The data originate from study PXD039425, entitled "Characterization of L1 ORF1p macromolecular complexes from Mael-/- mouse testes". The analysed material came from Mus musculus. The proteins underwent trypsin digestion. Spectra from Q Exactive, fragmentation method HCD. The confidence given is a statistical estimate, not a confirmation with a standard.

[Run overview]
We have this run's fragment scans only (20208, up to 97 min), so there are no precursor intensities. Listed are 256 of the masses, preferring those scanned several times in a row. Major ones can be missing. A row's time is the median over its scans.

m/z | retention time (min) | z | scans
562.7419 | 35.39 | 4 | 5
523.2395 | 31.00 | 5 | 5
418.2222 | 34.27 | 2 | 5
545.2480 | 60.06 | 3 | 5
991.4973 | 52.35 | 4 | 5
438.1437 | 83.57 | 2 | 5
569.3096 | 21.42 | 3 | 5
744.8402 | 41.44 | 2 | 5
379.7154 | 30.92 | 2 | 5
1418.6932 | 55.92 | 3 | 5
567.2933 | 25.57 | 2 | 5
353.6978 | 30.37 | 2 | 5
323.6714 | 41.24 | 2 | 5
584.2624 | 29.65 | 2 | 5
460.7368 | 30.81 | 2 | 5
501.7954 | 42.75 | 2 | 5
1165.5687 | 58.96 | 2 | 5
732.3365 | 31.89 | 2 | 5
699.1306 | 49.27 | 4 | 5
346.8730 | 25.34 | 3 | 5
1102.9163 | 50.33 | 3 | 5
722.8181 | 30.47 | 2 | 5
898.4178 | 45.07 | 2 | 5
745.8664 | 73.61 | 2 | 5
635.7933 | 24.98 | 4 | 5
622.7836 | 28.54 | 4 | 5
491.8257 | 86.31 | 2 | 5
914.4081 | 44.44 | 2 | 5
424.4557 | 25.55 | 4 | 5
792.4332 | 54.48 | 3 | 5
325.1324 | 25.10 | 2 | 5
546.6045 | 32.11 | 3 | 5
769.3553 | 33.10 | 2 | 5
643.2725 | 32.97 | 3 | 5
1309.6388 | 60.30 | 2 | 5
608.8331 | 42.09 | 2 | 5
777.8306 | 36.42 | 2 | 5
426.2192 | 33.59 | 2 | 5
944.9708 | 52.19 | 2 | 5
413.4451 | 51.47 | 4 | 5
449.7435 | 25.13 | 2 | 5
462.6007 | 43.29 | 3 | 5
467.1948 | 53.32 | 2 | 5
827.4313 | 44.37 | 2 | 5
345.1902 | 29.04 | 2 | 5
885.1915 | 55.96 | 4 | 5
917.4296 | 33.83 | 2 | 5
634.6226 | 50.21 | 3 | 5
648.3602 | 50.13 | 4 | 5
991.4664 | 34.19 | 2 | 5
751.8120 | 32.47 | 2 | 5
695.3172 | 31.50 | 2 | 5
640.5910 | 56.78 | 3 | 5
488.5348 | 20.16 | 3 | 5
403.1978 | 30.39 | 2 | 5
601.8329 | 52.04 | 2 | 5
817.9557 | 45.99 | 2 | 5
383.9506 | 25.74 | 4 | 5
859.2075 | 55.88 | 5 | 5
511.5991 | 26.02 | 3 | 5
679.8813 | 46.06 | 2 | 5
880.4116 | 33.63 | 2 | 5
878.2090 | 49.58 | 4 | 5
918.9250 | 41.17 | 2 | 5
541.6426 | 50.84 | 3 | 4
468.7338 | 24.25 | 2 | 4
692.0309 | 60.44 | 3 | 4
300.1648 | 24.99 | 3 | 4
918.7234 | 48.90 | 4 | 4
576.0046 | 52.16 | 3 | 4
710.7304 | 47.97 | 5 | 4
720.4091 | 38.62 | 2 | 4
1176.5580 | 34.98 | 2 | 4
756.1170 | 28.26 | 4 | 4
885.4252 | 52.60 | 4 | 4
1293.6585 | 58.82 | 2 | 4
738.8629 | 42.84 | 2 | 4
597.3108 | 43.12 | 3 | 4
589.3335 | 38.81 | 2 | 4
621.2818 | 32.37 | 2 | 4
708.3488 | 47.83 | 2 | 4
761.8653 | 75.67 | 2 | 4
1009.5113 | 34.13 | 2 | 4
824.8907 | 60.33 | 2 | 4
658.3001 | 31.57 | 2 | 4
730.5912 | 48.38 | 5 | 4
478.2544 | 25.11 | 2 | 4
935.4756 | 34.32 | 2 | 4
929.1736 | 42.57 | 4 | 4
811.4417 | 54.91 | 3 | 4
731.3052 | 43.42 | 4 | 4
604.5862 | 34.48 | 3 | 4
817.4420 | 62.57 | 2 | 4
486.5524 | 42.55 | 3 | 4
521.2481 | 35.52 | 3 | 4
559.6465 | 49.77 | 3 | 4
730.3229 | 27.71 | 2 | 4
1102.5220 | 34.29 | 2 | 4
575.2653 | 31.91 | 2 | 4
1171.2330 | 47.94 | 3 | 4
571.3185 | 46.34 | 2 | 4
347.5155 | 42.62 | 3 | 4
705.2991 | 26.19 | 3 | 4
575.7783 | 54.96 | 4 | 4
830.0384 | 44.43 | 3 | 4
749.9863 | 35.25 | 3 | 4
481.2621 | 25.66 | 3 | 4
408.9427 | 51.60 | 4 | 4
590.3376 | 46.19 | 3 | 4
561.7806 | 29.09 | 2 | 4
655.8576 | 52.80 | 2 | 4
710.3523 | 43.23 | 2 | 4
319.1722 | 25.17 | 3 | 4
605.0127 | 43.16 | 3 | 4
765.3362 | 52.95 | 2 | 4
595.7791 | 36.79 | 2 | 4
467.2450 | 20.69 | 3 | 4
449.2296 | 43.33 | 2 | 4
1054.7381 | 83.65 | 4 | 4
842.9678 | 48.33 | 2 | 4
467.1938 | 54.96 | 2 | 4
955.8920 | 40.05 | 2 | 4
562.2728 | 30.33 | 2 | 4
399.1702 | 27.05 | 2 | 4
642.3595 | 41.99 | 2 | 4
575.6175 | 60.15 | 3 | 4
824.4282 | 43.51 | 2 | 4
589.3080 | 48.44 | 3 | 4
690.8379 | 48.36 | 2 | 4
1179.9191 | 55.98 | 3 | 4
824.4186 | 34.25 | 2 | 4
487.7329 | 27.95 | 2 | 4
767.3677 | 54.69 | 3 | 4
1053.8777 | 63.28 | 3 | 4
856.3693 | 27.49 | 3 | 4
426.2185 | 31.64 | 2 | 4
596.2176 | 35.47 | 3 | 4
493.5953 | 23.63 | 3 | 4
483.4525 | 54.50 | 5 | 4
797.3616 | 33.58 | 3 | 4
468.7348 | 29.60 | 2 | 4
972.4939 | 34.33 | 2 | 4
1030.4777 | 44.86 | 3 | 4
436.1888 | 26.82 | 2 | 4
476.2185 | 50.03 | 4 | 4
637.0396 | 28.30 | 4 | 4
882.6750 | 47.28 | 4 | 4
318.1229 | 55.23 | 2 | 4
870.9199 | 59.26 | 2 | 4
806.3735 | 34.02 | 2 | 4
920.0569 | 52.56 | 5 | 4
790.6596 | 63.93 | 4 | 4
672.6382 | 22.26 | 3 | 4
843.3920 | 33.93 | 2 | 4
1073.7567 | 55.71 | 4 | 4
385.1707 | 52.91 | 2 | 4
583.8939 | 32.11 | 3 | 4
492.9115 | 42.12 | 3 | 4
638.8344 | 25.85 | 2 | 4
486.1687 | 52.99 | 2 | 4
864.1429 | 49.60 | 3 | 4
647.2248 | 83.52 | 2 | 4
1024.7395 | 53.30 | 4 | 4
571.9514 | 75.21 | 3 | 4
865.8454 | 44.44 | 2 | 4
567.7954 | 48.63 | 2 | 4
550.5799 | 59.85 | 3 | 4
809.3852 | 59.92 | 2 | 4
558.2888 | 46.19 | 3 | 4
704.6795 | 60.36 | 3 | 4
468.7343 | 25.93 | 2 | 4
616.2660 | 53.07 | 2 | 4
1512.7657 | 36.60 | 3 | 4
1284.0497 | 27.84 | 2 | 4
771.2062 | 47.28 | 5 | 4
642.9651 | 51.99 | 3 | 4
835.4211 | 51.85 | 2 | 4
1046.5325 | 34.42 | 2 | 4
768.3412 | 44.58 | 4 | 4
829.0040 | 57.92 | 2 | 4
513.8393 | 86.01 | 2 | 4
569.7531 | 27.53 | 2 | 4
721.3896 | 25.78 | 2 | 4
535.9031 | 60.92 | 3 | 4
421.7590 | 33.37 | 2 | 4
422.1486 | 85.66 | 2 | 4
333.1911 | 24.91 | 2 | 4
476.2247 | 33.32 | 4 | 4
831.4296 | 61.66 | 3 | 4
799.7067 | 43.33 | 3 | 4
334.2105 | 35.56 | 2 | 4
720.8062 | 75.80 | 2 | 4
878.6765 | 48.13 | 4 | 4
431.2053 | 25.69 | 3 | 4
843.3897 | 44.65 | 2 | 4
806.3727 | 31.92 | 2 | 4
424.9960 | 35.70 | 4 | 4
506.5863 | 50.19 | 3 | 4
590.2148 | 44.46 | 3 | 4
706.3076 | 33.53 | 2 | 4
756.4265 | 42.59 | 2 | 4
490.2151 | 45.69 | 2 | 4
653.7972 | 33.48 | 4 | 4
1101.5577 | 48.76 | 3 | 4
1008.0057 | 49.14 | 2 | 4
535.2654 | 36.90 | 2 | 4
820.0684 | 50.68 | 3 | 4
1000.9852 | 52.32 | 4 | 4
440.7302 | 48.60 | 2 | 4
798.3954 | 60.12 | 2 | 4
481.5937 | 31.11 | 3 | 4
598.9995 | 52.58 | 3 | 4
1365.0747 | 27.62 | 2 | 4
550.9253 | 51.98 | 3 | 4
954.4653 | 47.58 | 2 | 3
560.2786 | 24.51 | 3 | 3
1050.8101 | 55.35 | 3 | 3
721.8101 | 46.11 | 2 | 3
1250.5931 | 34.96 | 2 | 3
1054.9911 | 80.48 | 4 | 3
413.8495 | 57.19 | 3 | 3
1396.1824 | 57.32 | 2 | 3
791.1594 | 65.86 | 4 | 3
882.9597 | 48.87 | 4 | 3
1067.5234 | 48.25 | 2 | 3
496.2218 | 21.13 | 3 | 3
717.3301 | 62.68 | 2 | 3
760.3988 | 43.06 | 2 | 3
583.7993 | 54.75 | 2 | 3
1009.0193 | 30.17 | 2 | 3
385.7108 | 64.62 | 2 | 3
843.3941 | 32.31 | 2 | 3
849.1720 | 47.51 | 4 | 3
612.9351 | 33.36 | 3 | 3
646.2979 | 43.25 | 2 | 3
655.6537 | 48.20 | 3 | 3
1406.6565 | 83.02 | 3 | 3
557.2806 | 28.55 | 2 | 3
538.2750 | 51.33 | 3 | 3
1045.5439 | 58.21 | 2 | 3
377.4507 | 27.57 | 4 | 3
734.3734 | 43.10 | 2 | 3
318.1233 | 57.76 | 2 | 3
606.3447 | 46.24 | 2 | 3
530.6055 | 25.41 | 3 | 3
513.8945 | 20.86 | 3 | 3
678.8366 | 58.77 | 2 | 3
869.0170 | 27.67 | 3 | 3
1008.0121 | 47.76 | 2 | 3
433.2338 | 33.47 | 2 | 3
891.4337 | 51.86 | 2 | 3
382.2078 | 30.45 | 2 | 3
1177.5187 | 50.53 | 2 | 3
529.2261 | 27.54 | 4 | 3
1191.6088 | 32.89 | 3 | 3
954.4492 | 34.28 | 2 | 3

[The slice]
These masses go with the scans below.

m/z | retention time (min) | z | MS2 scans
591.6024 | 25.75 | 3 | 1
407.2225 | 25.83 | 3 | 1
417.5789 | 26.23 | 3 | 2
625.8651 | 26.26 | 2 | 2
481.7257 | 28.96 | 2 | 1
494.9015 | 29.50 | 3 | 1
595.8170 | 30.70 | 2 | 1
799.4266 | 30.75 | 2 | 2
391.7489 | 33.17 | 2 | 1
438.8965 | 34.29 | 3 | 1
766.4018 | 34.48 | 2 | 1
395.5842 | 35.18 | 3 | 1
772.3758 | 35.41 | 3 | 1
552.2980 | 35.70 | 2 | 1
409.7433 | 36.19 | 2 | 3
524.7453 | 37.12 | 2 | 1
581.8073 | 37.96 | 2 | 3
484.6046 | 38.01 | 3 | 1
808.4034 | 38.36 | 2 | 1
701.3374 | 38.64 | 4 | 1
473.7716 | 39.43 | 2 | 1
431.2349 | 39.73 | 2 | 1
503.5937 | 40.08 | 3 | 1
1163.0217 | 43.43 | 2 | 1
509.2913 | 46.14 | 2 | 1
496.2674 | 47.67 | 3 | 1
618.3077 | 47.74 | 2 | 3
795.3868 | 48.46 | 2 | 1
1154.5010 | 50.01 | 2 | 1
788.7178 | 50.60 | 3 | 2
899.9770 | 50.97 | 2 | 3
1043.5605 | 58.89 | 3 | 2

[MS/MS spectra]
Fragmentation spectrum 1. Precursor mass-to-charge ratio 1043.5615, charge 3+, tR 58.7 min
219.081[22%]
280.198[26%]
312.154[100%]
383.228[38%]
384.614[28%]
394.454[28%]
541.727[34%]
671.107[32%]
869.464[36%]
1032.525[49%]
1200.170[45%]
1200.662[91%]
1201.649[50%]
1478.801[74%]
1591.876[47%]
Peak identities:
219.081	b2
312.154	PVD internal
869.464	y7
1032.525	y8
1200.170	y22 2+
1200.662	y22 2+ iso1
1478.801	y12
1591.876	y13
Hits:
- SMTPVDVPVTSPAAAILPVHIYPLPQQMR	0.60

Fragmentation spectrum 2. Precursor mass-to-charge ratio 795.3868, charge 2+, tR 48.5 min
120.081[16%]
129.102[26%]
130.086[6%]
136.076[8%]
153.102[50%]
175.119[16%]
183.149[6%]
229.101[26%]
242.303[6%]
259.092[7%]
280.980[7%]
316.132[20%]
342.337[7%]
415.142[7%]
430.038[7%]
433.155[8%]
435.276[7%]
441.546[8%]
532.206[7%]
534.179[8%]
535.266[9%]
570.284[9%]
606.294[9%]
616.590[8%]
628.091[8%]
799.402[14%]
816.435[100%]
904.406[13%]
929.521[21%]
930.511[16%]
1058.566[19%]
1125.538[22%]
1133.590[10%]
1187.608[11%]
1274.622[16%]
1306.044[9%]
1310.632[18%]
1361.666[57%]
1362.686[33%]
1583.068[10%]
Peak identities: none
Hits: no peptide assigned

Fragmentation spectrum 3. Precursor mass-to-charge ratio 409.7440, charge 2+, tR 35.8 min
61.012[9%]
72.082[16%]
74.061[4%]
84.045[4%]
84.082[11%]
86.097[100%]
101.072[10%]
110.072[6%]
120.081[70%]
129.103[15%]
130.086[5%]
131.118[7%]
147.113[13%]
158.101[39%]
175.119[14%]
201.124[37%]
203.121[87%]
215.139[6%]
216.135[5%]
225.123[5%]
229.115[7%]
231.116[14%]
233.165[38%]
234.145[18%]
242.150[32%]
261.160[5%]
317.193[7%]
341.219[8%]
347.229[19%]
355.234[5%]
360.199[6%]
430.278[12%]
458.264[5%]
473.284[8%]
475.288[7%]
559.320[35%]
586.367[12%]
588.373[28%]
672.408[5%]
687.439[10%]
Peak identities:
72.082	V immonium
84.045	Q-NH3 immonium
84.082	K-NH3 immonium
86.097	L/I immonium
101.072	Q immonium
129.103	y1-H2O
130.086	y1-NH3
147.113	y1
201.124	LS internal
203.121	a2
216.135	y2-H2O
231.116	b2
234.145	y2
242.150	LQ internal
341.219	VLQ internal
347.229	y3
355.234	LQL internal
458.264	y4-NH3
475.288	y4
588.373	y5
687.439	y6
Hits:
- MVLQLSK	0.99
Probably mixed in: FIEIAAR/2 at m/z 410.24, with y1 175.119, b2 261.160, y3 317.193, y4 430.278, y5 559.320, y6 672.408

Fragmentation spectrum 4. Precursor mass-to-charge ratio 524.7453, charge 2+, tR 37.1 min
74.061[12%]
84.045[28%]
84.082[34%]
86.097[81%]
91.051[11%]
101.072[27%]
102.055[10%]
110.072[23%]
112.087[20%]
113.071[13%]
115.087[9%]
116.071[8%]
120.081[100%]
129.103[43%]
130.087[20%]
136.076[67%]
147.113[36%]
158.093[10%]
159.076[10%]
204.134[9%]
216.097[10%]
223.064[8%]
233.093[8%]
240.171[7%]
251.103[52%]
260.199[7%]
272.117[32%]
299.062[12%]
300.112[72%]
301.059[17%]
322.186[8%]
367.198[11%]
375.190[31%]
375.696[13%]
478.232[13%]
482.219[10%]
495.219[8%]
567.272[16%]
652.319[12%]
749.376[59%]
Peak identities:
86.097	L/I immonium
112.087	R-NH3 immonium
120.081	F immonium
158.093	y1-NH3
272.117	a2
300.112	b2
322.186	y2
375.190	y6 2+
482.219	y3
567.272	b5
652.319	y5
749.376	y6
Hits:
- C(+39.99)RPGIC(+57.02)FR	0.45

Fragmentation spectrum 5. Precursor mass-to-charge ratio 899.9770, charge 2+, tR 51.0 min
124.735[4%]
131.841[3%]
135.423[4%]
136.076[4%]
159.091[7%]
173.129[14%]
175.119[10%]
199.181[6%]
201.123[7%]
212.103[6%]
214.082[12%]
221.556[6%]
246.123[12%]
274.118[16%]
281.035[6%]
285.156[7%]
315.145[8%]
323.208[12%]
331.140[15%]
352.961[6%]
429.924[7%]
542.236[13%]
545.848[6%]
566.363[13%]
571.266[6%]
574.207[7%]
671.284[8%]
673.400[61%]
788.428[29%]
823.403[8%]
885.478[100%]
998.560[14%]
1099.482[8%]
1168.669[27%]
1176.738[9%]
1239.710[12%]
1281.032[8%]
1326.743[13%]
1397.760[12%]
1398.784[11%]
Peak identities:
159.091	W immonium
175.119	y1
246.123	a2
274.118	b2
285.156	GQV internal
315.145	WGA internal
331.140	b3
542.236	b6-H2O
673.400	y6
788.428	y7
885.478	y8
998.560	y9
1168.669	y11
1239.710	y12
1326.743	y13
Hits:
- SWGAASAGLLPN(+0.98)GQVLTR	0.99

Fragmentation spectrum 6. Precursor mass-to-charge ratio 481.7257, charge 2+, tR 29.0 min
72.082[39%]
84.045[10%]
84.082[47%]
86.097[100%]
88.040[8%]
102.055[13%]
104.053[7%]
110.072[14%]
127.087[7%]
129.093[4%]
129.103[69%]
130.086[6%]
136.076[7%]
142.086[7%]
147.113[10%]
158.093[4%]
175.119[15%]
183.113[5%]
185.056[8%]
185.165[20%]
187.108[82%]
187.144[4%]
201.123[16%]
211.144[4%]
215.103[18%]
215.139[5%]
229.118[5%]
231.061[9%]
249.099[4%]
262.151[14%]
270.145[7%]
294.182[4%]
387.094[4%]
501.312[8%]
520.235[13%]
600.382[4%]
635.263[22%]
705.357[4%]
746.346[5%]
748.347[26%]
Peak identities:
72.082	V immonium
84.045	E-H2O immonium
86.097	L/I immonium
88.040	a1
102.055	E immonium
158.093	y1-NH3
175.119	y1
187.108	a2
201.123	LD-CO internal
215.103	b2
229.118	LD internal
262.151	y2
520.235	y4
635.263	y5
748.347	y6
Hits:
- DVLDEESR	0.99

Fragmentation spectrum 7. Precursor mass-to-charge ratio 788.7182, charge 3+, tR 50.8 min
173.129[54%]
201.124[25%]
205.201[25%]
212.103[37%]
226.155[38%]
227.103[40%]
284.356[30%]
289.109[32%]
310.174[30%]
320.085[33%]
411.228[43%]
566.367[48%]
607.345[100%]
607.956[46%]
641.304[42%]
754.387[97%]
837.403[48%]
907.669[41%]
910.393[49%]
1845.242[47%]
Peak identities:
173.129	LS-CO internal
201.124	LS internal
212.103	b4 2+
310.174	y2
411.228	y3
607.345	y5
641.304	b6
754.387	b7
837.403	y7
Hits:
- GDHLFALLSSETQQDDPVTYK	0.90

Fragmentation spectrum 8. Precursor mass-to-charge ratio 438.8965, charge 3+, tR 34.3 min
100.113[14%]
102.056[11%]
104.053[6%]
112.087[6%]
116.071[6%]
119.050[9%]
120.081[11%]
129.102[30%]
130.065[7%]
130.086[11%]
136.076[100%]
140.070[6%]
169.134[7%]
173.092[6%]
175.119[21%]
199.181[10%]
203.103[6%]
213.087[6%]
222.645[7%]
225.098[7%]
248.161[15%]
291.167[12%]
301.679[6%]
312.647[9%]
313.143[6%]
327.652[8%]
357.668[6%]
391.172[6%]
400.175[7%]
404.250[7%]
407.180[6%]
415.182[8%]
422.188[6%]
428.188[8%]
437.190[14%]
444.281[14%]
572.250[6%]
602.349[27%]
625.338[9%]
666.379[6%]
Peak identities:
129.102	y1-H2O
130.086	y1-NH3
136.076	Y immonium
291.167	y3
301.679	y6 2+
404.250	y4
602.349	y6
Hits:
- YPDSHLPTLGSK	0.90

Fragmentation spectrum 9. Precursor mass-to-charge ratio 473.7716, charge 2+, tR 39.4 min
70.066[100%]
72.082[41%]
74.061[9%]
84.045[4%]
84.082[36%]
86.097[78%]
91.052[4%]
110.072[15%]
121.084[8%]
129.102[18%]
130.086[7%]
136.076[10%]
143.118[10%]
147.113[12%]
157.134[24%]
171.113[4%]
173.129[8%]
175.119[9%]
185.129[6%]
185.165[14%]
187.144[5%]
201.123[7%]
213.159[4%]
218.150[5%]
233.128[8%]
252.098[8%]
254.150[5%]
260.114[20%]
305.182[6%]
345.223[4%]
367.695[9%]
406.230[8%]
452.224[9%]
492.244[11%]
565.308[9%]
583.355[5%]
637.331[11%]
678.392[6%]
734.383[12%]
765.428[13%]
Peak identities:
70.066	P immonium
72.082	V immonium
84.045	E-H2O immonium
86.097	L/I immonium
136.076	Y immonium
143.118	LG-CO internal
171.113	LG internal
175.119	y1
185.165	a2
213.159	b2
345.223	y3
367.695	y6 2+
637.331	y5
734.383	y6
Hits:
- VLPYELGR	0.90

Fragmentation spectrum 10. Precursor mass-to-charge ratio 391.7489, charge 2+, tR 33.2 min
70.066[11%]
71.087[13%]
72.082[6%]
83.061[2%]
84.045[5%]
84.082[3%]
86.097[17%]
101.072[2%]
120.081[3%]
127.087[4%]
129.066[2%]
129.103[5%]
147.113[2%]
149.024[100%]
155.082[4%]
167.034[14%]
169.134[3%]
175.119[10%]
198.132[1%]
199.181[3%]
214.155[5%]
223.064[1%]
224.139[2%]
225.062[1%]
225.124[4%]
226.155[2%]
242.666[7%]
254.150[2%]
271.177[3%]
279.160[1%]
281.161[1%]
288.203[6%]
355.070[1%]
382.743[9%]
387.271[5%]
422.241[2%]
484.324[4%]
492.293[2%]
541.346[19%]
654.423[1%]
Peak identities:
70.066	P immonium
72.082	V immonium
84.045	Q-NH3 immonium
86.097	L/I immonium
101.072	a1
175.119	y1
214.155	a2
224.139	b2-H2O
225.124	b2-NH3
242.666	y4 2+
254.150	GPV internal
271.177	y5 2+
281.161	b3-H2O
288.203	y2
382.743	parent-H2O 2+
387.271	y3
484.324	y4
541.346	y5
Hits:
- QLGPVLR	0.99

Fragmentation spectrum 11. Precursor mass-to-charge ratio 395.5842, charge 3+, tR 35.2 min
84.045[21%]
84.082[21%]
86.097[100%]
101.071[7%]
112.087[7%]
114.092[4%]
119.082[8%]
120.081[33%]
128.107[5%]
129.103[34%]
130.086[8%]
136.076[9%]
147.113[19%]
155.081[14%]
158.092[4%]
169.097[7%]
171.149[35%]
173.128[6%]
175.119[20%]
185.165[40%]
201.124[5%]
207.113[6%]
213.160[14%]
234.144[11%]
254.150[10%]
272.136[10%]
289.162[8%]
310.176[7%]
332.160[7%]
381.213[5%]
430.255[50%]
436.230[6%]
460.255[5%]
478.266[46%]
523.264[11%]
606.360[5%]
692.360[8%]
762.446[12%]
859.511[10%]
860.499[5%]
Peak identities:
84.082	K-NH3 immonium
86.097	L/I immonium
129.103	y1-H2O
130.086	y1-NH3
136.076	Y immonium
147.113	y1
155.081	PG internal
169.097	PA internal
185.165	a2
213.160	b2
254.150	PGV internal
310.176	y2
332.160	PAY internal
381.213	y3
430.255	y8 2+
460.255	y4-H2O
478.266	y4
606.360	y5
762.446	y7
859.511	y8
Hits:
- VLLPGVKPAYK	0.99

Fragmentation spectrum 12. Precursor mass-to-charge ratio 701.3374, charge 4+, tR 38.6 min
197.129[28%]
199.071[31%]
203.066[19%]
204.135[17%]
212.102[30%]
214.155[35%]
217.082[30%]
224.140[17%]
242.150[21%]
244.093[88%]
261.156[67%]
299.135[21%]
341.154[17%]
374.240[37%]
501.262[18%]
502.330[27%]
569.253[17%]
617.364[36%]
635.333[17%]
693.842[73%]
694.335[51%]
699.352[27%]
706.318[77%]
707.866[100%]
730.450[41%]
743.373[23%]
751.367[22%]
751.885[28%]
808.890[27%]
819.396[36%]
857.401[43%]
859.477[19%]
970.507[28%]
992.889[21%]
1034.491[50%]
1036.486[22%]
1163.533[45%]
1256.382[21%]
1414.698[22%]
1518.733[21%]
Peak identities:
199.071	SE-H2O internal
203.066	DS internal
204.135	y2
212.102	PN internal
217.082	SE internal
244.093	b3
261.156	y3
299.135	b7-H2O 2+
374.240	y4
501.262	y14 3+
502.330	y5
617.364	y6
699.352	y13-NH3 2+
707.866	y13 2+
730.450	y7
751.367	y14 2+
808.890	y15 2+
857.401	b9
859.477	y8
970.507	y9-NH3
1414.698	y13
Hits:
- GDAAGDKLELSEDSPNSEQELDKIGGK	0.90

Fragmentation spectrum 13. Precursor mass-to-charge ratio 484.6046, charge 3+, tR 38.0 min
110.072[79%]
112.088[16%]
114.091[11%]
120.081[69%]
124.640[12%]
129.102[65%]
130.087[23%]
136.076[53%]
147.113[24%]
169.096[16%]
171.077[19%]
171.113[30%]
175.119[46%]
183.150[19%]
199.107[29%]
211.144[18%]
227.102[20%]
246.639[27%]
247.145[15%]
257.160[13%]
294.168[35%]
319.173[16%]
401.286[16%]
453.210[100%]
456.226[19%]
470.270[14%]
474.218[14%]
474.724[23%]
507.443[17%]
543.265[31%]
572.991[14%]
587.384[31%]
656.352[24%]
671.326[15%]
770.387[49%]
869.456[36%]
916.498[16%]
Peak identities:
110.072	H immonium
112.088	R-NH3 immonium
175.119	y1
183.150	a2
211.144	b2
319.173	y3
456.226	y4
470.270	b5
543.265	y5
656.352	y6
770.387	y7
869.456	y8
Hits:
- LPTSALVNLSHGSR	0.99

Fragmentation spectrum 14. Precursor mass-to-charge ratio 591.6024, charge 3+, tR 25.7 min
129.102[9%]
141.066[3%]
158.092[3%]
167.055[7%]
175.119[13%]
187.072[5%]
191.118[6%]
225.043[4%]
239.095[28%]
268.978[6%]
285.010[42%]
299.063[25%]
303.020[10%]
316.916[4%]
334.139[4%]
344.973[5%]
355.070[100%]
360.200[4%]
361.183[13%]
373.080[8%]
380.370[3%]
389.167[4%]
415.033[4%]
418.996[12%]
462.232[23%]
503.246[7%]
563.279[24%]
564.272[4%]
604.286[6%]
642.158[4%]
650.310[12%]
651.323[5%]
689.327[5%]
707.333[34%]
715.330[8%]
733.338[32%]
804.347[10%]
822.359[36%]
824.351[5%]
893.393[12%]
Peak identities:
158.092	y1-NH3
175.119	y1
187.072	AD internal
334.139	FAD internal
361.183	y3
389.167	TADT internal
462.232	y4
503.246	b5
563.279	y5
650.310	y6
689.327	y7-H2O
707.333	y7
715.330	b7-H2O
733.338	b7
804.347	y8-H2O
822.359	y8
893.393	y9
Hits:
- KSTADTEFADGSTTGER	0.99

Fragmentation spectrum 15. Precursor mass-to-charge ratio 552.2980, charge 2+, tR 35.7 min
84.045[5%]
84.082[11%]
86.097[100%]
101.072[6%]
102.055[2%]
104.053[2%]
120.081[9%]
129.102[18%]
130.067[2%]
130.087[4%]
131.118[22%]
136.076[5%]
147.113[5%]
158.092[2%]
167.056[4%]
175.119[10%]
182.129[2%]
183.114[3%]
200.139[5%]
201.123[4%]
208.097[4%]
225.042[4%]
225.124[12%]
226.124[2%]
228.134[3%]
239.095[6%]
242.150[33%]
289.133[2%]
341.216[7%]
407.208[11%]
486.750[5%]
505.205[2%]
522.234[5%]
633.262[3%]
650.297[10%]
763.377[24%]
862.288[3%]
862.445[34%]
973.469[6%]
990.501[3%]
Peak identities:
84.045	Q-NH3 immonium
86.097	L/I immonium
101.072	Q immonium
104.053	M immonium
158.092	y1-NH3
175.119	y1
200.139	QV-CO internal
225.124	b2-NH3
228.134	QV internal
242.150	b2
289.133	y2-NH3
341.216	b3
407.208	y3
486.750	y8-H2O 2+
505.205	y4-NH3
522.234	y4
633.262	y5-NH3
650.297	y5
763.377	y6
862.445	y7
973.469	y8-NH3
990.501	y8
Hits:
- IQVIQDTMR	0.99

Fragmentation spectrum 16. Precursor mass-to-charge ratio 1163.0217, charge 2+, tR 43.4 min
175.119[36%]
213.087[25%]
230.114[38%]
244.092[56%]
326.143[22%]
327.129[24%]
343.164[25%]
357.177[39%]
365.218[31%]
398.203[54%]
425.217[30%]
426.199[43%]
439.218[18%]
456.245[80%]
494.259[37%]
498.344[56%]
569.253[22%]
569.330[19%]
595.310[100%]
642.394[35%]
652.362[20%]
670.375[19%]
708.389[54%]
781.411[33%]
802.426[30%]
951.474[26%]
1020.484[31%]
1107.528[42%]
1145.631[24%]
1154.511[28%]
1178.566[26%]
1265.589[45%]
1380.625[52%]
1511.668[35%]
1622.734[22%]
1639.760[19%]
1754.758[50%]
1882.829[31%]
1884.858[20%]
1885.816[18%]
Peak identities:
175.119	y1
213.087	b2-NH3
230.114	b2
244.092	QD internal
326.143	b3-H2O
327.129	b3-NH3
343.164	VQD internal
425.217	b4-H2O
426.199	b4-NH3
498.344	y4
642.394	y6
802.426	y7
1107.528	y10
1154.511	parent-NH3 2+
1178.566	y11
1265.589	y12
1380.625	y13
1511.668	y14
1754.758	y16
Hits:
- QTNVQDQMDSASSMC(+57.02)GSPLIR	0.99

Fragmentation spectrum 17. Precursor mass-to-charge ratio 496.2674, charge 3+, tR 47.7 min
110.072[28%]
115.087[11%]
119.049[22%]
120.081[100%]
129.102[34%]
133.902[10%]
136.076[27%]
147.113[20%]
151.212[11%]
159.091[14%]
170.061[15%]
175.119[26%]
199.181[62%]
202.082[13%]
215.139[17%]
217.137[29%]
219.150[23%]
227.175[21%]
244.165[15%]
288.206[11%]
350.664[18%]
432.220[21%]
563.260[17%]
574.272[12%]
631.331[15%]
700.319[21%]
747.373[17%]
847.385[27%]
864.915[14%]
Peak identities:
110.072	H immonium
120.081	F immonium
175.119	y1
199.181	a2
202.082	NS internal
227.175	b2
350.664	y6 2+
432.220	y4
563.260	y5
574.272	y10 2+
700.319	y6
847.385	y7
Hits:
- LLINSVFHMGAER	0.99

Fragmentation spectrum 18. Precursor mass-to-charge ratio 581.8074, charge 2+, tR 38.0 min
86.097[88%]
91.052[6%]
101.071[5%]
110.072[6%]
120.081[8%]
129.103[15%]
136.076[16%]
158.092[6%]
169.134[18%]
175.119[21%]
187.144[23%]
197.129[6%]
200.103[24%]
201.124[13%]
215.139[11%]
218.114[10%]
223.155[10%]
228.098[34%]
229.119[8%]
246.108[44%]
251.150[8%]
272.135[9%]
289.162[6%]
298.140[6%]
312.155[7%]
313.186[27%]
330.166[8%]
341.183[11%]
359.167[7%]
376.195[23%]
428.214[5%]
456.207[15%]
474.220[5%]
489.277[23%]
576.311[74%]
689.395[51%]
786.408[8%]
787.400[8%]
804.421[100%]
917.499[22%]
Peak identities:
86.097	L/I immonium
158.092	y1-NH3
175.119	y1
187.144	TI-CO internal
197.129	TI-H2O internal
201.124	LS internal
215.139	TI internal
218.114	a3
228.098	b3-H2O
229.119	ID internal
246.108	b3
272.135	y2-NH3
289.162	y2
312.155	TID-H2O internal
330.166	TID internal
341.183	b4-H2O
359.167	y3-NH3
376.195	y3
456.207	b5-H2O
474.220	b5
489.277	y4
576.311	y5
689.395	y6
786.408	y7-H2O
787.400	y7-NH3
804.421	y7
917.499	y8
Hits:
- SGTIDLSISNR	0.99

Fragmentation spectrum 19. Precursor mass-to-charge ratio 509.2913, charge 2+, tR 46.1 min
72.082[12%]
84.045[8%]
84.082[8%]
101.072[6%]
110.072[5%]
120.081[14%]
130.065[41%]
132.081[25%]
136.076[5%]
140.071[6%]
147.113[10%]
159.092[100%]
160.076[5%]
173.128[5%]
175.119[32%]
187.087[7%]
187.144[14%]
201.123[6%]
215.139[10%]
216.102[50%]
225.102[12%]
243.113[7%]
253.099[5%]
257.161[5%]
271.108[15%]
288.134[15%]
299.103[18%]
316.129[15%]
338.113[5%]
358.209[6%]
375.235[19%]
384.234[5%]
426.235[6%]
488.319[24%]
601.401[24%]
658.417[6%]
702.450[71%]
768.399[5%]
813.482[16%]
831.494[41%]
Peak identities:
72.082	V immonium
84.045	E-H2O immonium
159.092	W immonium
173.128	TV-CO internal
175.119	y1
187.144	TL-CO internal
201.123	TV internal
215.139	TL internal
257.161	y2-NH3
288.134	a2
316.129	b2
358.209	y3-NH3
375.235	y3
488.319	y4
601.401	y5
702.450	y6
813.482	y7-H2O
831.494	y7
Hits:
- WETLLTVR	0.99

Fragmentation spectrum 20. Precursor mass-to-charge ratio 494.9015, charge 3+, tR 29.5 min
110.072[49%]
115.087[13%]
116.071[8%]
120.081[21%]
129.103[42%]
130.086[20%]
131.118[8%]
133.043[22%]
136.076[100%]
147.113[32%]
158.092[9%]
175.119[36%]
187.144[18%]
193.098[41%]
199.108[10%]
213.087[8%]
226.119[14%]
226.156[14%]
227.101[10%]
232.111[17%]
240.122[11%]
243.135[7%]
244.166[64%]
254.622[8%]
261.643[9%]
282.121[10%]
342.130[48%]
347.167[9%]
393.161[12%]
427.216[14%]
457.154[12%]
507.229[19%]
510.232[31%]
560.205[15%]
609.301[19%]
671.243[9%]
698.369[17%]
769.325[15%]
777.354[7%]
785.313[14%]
Peak identities:
110.072	H immonium
129.103	y1-H2O
130.086	y1-NH3
136.076	Y immonium
147.113	y1
199.108	PE-CO internal
213.087	DP internal
226.119	b2
226.156	y2-H2O
227.101	PE internal
244.166	y2
342.130	DPE internal
393.161	b7 2+
457.154	DPED internal
507.229	b5
698.369	y6
785.313	b7
Hits:
- PQSGHYDPEDIPK	0.85

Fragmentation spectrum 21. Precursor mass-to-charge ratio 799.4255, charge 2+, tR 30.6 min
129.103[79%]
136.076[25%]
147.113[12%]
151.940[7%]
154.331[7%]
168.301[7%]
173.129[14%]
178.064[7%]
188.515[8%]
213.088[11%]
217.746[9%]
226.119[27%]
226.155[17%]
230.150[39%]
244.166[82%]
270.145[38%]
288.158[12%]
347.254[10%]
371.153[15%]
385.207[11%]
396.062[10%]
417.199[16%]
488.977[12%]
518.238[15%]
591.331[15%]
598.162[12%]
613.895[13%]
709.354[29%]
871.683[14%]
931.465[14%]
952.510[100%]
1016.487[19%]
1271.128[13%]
Peak identities:
129.103	y1-H2O
147.113	y1
213.088	PD internal
226.119	PQ internal
226.155	y2-H2O
230.150	TK internal
244.166	y2
270.145	b3-H2O
288.158	b3
371.153	PDAS internal
417.199	b4
518.238	b5
591.331	y11 2+
952.510	y9
1016.487	b10
Hits:
- SSIETKPDASPQLPK	0.99

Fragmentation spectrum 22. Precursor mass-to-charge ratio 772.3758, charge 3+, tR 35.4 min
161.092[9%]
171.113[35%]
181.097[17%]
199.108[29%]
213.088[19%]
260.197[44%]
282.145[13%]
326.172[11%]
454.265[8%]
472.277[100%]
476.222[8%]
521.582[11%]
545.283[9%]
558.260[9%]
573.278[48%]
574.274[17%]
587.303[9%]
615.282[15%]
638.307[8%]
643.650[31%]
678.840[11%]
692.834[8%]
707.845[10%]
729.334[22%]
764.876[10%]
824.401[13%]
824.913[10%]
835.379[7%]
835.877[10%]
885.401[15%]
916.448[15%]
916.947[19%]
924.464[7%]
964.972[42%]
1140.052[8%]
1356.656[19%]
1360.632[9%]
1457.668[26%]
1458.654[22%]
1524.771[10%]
Peak identities:
161.092	a2
171.113	TP-CO internal
181.097	TP-H2O internal
199.108	TP internal
213.088	DP internal
260.197	y2
282.145	PPS internal
326.172	LDP internal
454.265	y4-H2O
472.277	y4
476.222	PSPGH internal
573.278	PPSPGH internal
587.303	y5
678.840	y12 2+
824.401	y15 2+
916.448	y17 2+
916.947	y17 2+ iso1
964.972	y18 2+
1356.656	y12
Hits:
- STPTPPSPGHPNTTENLDPDLK	0.90

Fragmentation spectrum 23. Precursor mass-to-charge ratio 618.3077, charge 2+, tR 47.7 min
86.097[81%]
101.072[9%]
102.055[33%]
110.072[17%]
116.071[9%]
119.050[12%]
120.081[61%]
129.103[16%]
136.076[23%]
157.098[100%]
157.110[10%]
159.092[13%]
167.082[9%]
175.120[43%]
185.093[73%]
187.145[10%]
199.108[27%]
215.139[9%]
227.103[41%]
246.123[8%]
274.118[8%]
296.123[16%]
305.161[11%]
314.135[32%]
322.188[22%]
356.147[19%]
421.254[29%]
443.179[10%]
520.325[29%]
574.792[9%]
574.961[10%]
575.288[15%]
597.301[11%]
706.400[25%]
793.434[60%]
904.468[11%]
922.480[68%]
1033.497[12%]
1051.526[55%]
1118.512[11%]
Peak identities:
102.055	E immonium
120.081	F immonium
157.098	a2
157.110	y1-H2O
159.092	W immonium
167.082	b2-H2O
175.120	y1
185.093	b2
199.108	PE-CO internal
227.103	PE internal
246.123	SW-CO internal
274.118	SW internal
296.123	b3-H2O
305.161	y2-NH3
314.135	b3
322.188	y2
356.147	PEE internal
421.254	y3
443.179	b4
520.325	y4
574.792	y9 2+
706.400	y5
793.434	y6
904.468	y7-H2O
922.480	y7
1051.526	y8
Hits:
- SPEESWVVFR	0.99

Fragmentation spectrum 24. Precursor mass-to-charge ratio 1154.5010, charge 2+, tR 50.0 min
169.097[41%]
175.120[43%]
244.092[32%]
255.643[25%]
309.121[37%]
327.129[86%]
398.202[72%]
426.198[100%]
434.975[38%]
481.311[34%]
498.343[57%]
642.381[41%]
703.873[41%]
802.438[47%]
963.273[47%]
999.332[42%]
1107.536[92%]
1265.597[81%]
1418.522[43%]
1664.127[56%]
Relative to scan 16, this peptide measures about 17.04 Da lighter. Recurring here: scan 16's y1, y4, y6, y7, y10 and y12.
Peak identities:
175.120	y1
244.092	QD internal
309.121	b3-H2O
327.129	b3
398.202	a4
426.198	b4
481.311	y4-NH3
498.343	y4
642.381	y6
802.438	y7
1107.536	y10
1265.597	y12
Hits:
- (-17.03)-QTNVQDQMDSASSMC(+57.02)GSPLIR	0.90

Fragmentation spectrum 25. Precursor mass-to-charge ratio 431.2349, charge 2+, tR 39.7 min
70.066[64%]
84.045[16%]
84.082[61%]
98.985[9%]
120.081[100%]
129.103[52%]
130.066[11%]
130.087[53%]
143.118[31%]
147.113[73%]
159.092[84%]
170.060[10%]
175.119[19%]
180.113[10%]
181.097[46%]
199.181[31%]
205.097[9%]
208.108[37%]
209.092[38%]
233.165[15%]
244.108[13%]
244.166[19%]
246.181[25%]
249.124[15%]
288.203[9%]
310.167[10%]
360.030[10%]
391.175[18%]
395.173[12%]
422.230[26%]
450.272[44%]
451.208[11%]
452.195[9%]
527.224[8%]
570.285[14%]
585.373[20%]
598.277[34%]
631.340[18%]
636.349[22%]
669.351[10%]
Peak identities:
70.066	P immonium
84.045	Q-NH3 immonium
84.082	K-NH3 immonium
120.081	F immonium
129.103	y1-H2O
130.087	y1-NH3
147.113	y1
159.092	W immonium
205.097	GF internal
208.108	b2-H2O
209.092	b2-NH3
244.108	WG internal
246.181	y2
310.167	y5-NH3 2+
391.175	WGF internal
395.173	b3-NH3
422.230	parent-H2O 2+
450.272	y4
451.208	b4-H2O
452.195	b4-NH3
598.277	b5-H2O
636.349	y5
Hits:
- QPWGFVK	0.98

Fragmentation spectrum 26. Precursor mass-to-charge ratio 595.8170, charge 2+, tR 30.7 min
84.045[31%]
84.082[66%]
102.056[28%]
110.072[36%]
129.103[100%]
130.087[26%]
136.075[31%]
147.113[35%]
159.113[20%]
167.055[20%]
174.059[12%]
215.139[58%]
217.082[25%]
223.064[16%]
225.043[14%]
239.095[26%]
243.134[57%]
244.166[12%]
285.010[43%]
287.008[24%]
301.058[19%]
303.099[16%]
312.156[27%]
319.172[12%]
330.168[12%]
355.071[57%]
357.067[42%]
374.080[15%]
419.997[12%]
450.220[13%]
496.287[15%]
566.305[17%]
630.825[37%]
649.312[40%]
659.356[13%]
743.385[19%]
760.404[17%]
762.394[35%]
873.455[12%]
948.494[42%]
Peak identities:
84.045	E-H2O immonium
84.082	K-NH3 immonium
102.056	E immonium
129.103	y1-H2O
130.087	y1-NH3
147.113	y1
215.139	a2
243.134	b2
312.156	b3-H2O
330.168	b3
450.220	y4
649.312	y6
762.394	y7
948.494	y9
Hits:
- LESVIAQESSK	0.99

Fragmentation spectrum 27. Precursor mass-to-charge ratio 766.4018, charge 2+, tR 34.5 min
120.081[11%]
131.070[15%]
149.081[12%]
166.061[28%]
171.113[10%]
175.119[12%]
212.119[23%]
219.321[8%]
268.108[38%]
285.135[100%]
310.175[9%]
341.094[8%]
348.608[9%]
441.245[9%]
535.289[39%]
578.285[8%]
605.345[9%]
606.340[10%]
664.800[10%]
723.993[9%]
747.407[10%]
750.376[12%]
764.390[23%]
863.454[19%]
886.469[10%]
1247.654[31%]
Peak identities:
120.081	F immonium
285.135	b2
310.175	y2
535.289	y4
750.376	y6
863.454	y7
1247.654	y11
Hits:
- FHPTSVLSQPQYK	0.90

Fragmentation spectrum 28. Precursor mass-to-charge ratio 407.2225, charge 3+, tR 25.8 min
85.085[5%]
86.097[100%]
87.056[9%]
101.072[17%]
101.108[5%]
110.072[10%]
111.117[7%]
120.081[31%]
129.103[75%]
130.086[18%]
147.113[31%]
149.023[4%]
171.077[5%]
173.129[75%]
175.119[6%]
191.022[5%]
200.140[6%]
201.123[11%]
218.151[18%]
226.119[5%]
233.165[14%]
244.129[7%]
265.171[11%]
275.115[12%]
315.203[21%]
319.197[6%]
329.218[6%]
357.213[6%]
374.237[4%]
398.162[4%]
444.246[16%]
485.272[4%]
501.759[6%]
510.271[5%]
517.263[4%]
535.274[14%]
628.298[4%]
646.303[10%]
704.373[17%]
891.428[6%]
Peak identities:
86.097	L/I immonium
101.072	Q immonium
101.108	K immonium
129.103	y1-H2O
130.086	y1-NH3
147.113	y1
173.129	a2
200.140	y2-H2O
201.123	b2
218.151	y2
244.129	KD internal
319.197	y3
329.218	b3
357.213	LKD internal
444.246	b4
485.272	KDLQ internal
501.759	b9 2+
510.271	y9 2+
517.263	y5-H2O
535.274	y5
646.303	y6-NH3
Hits:
- SLKDLQESTAK	0.99

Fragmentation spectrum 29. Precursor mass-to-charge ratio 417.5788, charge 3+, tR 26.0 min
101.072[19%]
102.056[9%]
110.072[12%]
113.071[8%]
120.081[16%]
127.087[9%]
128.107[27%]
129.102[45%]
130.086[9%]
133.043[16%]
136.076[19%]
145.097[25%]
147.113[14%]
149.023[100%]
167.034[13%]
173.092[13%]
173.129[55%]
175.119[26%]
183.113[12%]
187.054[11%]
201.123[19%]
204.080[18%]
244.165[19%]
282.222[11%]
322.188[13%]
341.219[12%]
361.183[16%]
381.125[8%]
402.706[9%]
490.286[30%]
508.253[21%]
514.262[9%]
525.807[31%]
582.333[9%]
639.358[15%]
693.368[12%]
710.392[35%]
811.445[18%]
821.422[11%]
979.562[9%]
Peak identities:
129.102	y1-H2O
130.086	y1-NH3
147.113	y1
173.129	a2
183.113	b2-H2O
201.123	b2
244.165	y2
341.219	y3
490.286	y10 2+
525.807	y11 2+
979.562	y10
Hits:
- VTAGALRPSGPPK	0.99

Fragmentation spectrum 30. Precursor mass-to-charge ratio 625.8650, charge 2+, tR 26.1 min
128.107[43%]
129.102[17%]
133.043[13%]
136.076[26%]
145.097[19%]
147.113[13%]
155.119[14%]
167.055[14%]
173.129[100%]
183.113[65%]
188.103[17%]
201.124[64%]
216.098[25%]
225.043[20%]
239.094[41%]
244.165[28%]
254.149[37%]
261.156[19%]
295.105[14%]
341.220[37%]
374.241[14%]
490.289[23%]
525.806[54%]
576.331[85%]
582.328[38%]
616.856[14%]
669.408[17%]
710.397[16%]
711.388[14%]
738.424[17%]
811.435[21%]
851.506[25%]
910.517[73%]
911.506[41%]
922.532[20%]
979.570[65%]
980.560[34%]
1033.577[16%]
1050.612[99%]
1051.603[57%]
The same neutral mass as scan 29, at another charge and at about the same time. Recurring here: scan 29's b2, y1, y2, y3, y10, y10 2+ and y11 2+.
Peak identities:
129.102	y1-H2O
147.113	y1
173.129	a2
183.113	b2-H2O
201.124	b2
244.165	y2
254.149	b3-H2O
341.220	y3
490.289	y10 2+
525.806	y11 2+
576.331	y12 2+
582.328	y6
616.856	parent-H2O 2+
669.408	b7
738.424	y7
851.506	y8
910.517	b10
922.532	y9
979.570	y10
1033.577	y11-NH3
1050.612	y11
Hits:
- VTAGALRPSGPPK	0.99

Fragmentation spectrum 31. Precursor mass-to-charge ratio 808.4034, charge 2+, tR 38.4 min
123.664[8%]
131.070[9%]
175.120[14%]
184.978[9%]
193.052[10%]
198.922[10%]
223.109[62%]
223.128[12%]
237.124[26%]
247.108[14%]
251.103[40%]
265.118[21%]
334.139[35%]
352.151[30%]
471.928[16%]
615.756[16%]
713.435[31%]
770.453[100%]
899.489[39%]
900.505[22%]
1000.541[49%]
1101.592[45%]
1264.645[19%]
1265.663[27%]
Peak identities:
175.120	y1
223.109	a2
237.124	YT-CO internal
247.108	YT-H2O internal
251.103	b2
265.118	YT internal
334.139	b3-H2O
352.151	b3
713.435	y6
770.453	y7
899.489	y8
1000.541	y9
1101.592	y10
1264.645	y11
Hits:
- SYTYTTEGPLVTQR	0.99

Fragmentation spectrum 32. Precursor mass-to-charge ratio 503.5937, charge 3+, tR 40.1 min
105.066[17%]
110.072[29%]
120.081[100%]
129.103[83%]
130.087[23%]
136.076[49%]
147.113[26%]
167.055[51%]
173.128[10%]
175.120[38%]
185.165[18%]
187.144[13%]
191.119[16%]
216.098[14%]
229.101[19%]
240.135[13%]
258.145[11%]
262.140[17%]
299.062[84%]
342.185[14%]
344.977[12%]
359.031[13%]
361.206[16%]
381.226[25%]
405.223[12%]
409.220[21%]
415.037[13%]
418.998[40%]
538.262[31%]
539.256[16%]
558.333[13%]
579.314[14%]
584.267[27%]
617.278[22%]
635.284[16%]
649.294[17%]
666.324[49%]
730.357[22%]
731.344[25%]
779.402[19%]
Peak identities:
136.076	Y immonium
175.120	y1
240.135	b2-H2O
258.145	b2
342.185	PMI internal
409.220	y3
538.262	y4
617.278	b5
649.294	y5-NH3
666.324	y5
730.357	b6
779.402	y6
Hits:
- KEMPMIIQEAYR	0.99

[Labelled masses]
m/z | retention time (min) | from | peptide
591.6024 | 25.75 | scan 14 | KSTADTEFADGSTTGER
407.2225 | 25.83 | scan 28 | SLKDLQESTAK
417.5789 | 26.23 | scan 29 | VTAGALRPSGPPK
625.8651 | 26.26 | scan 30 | VTAGALRPSGPPK
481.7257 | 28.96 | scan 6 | DVLDEESR
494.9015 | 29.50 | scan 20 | PQSGHYDPEDIPK
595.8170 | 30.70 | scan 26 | LESVIAQESSK
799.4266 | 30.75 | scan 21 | SSIETKPDASPQLPK
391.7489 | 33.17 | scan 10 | QLGPVLR
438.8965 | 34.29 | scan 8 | YPDSHLPTLGSK
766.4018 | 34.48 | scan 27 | FHPTSVLSQPQYK
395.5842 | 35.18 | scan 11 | VLLPGVKPAYK
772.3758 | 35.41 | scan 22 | STPTPPSPGHPNTTENLDPDLK
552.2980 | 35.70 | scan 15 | IQVIQDTMR
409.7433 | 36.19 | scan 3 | MVLQLSK
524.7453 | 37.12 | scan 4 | C(+39.99)RPGIC(+57.02)FR (only a guess)
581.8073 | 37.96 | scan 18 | SGTIDLSISNR
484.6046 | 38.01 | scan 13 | LPTSALVNLSHGSR
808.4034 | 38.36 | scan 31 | SYTYTTEGPLVTQR
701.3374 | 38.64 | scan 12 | GDAAGDKLELSEDSPNSEQELDKIGGK
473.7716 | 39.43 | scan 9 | VLPYELGR
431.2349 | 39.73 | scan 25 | QPWGFVK
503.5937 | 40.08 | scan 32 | KEMPMIIQEAYR
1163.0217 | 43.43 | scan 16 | QTNVQDQMDSASSMC(+57.02)GSPLIR
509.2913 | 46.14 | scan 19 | WETLLTVR
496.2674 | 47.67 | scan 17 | LLINSVFHMGAER
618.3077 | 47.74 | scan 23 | SPEESWVVFR
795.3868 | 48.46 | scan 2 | no label
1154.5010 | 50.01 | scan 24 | (-17.03)-QTNVQDQMDSASSMC(+57.02)GSPLIR
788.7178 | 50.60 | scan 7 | GDHLFALLSSETQQDDPVTYK
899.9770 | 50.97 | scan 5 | SWGAASAGLLPN(+0.98)GQVLTR
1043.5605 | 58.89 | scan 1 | SMTPVDVPVTSPAAAILPVHIYPLPQQMR (uncertain)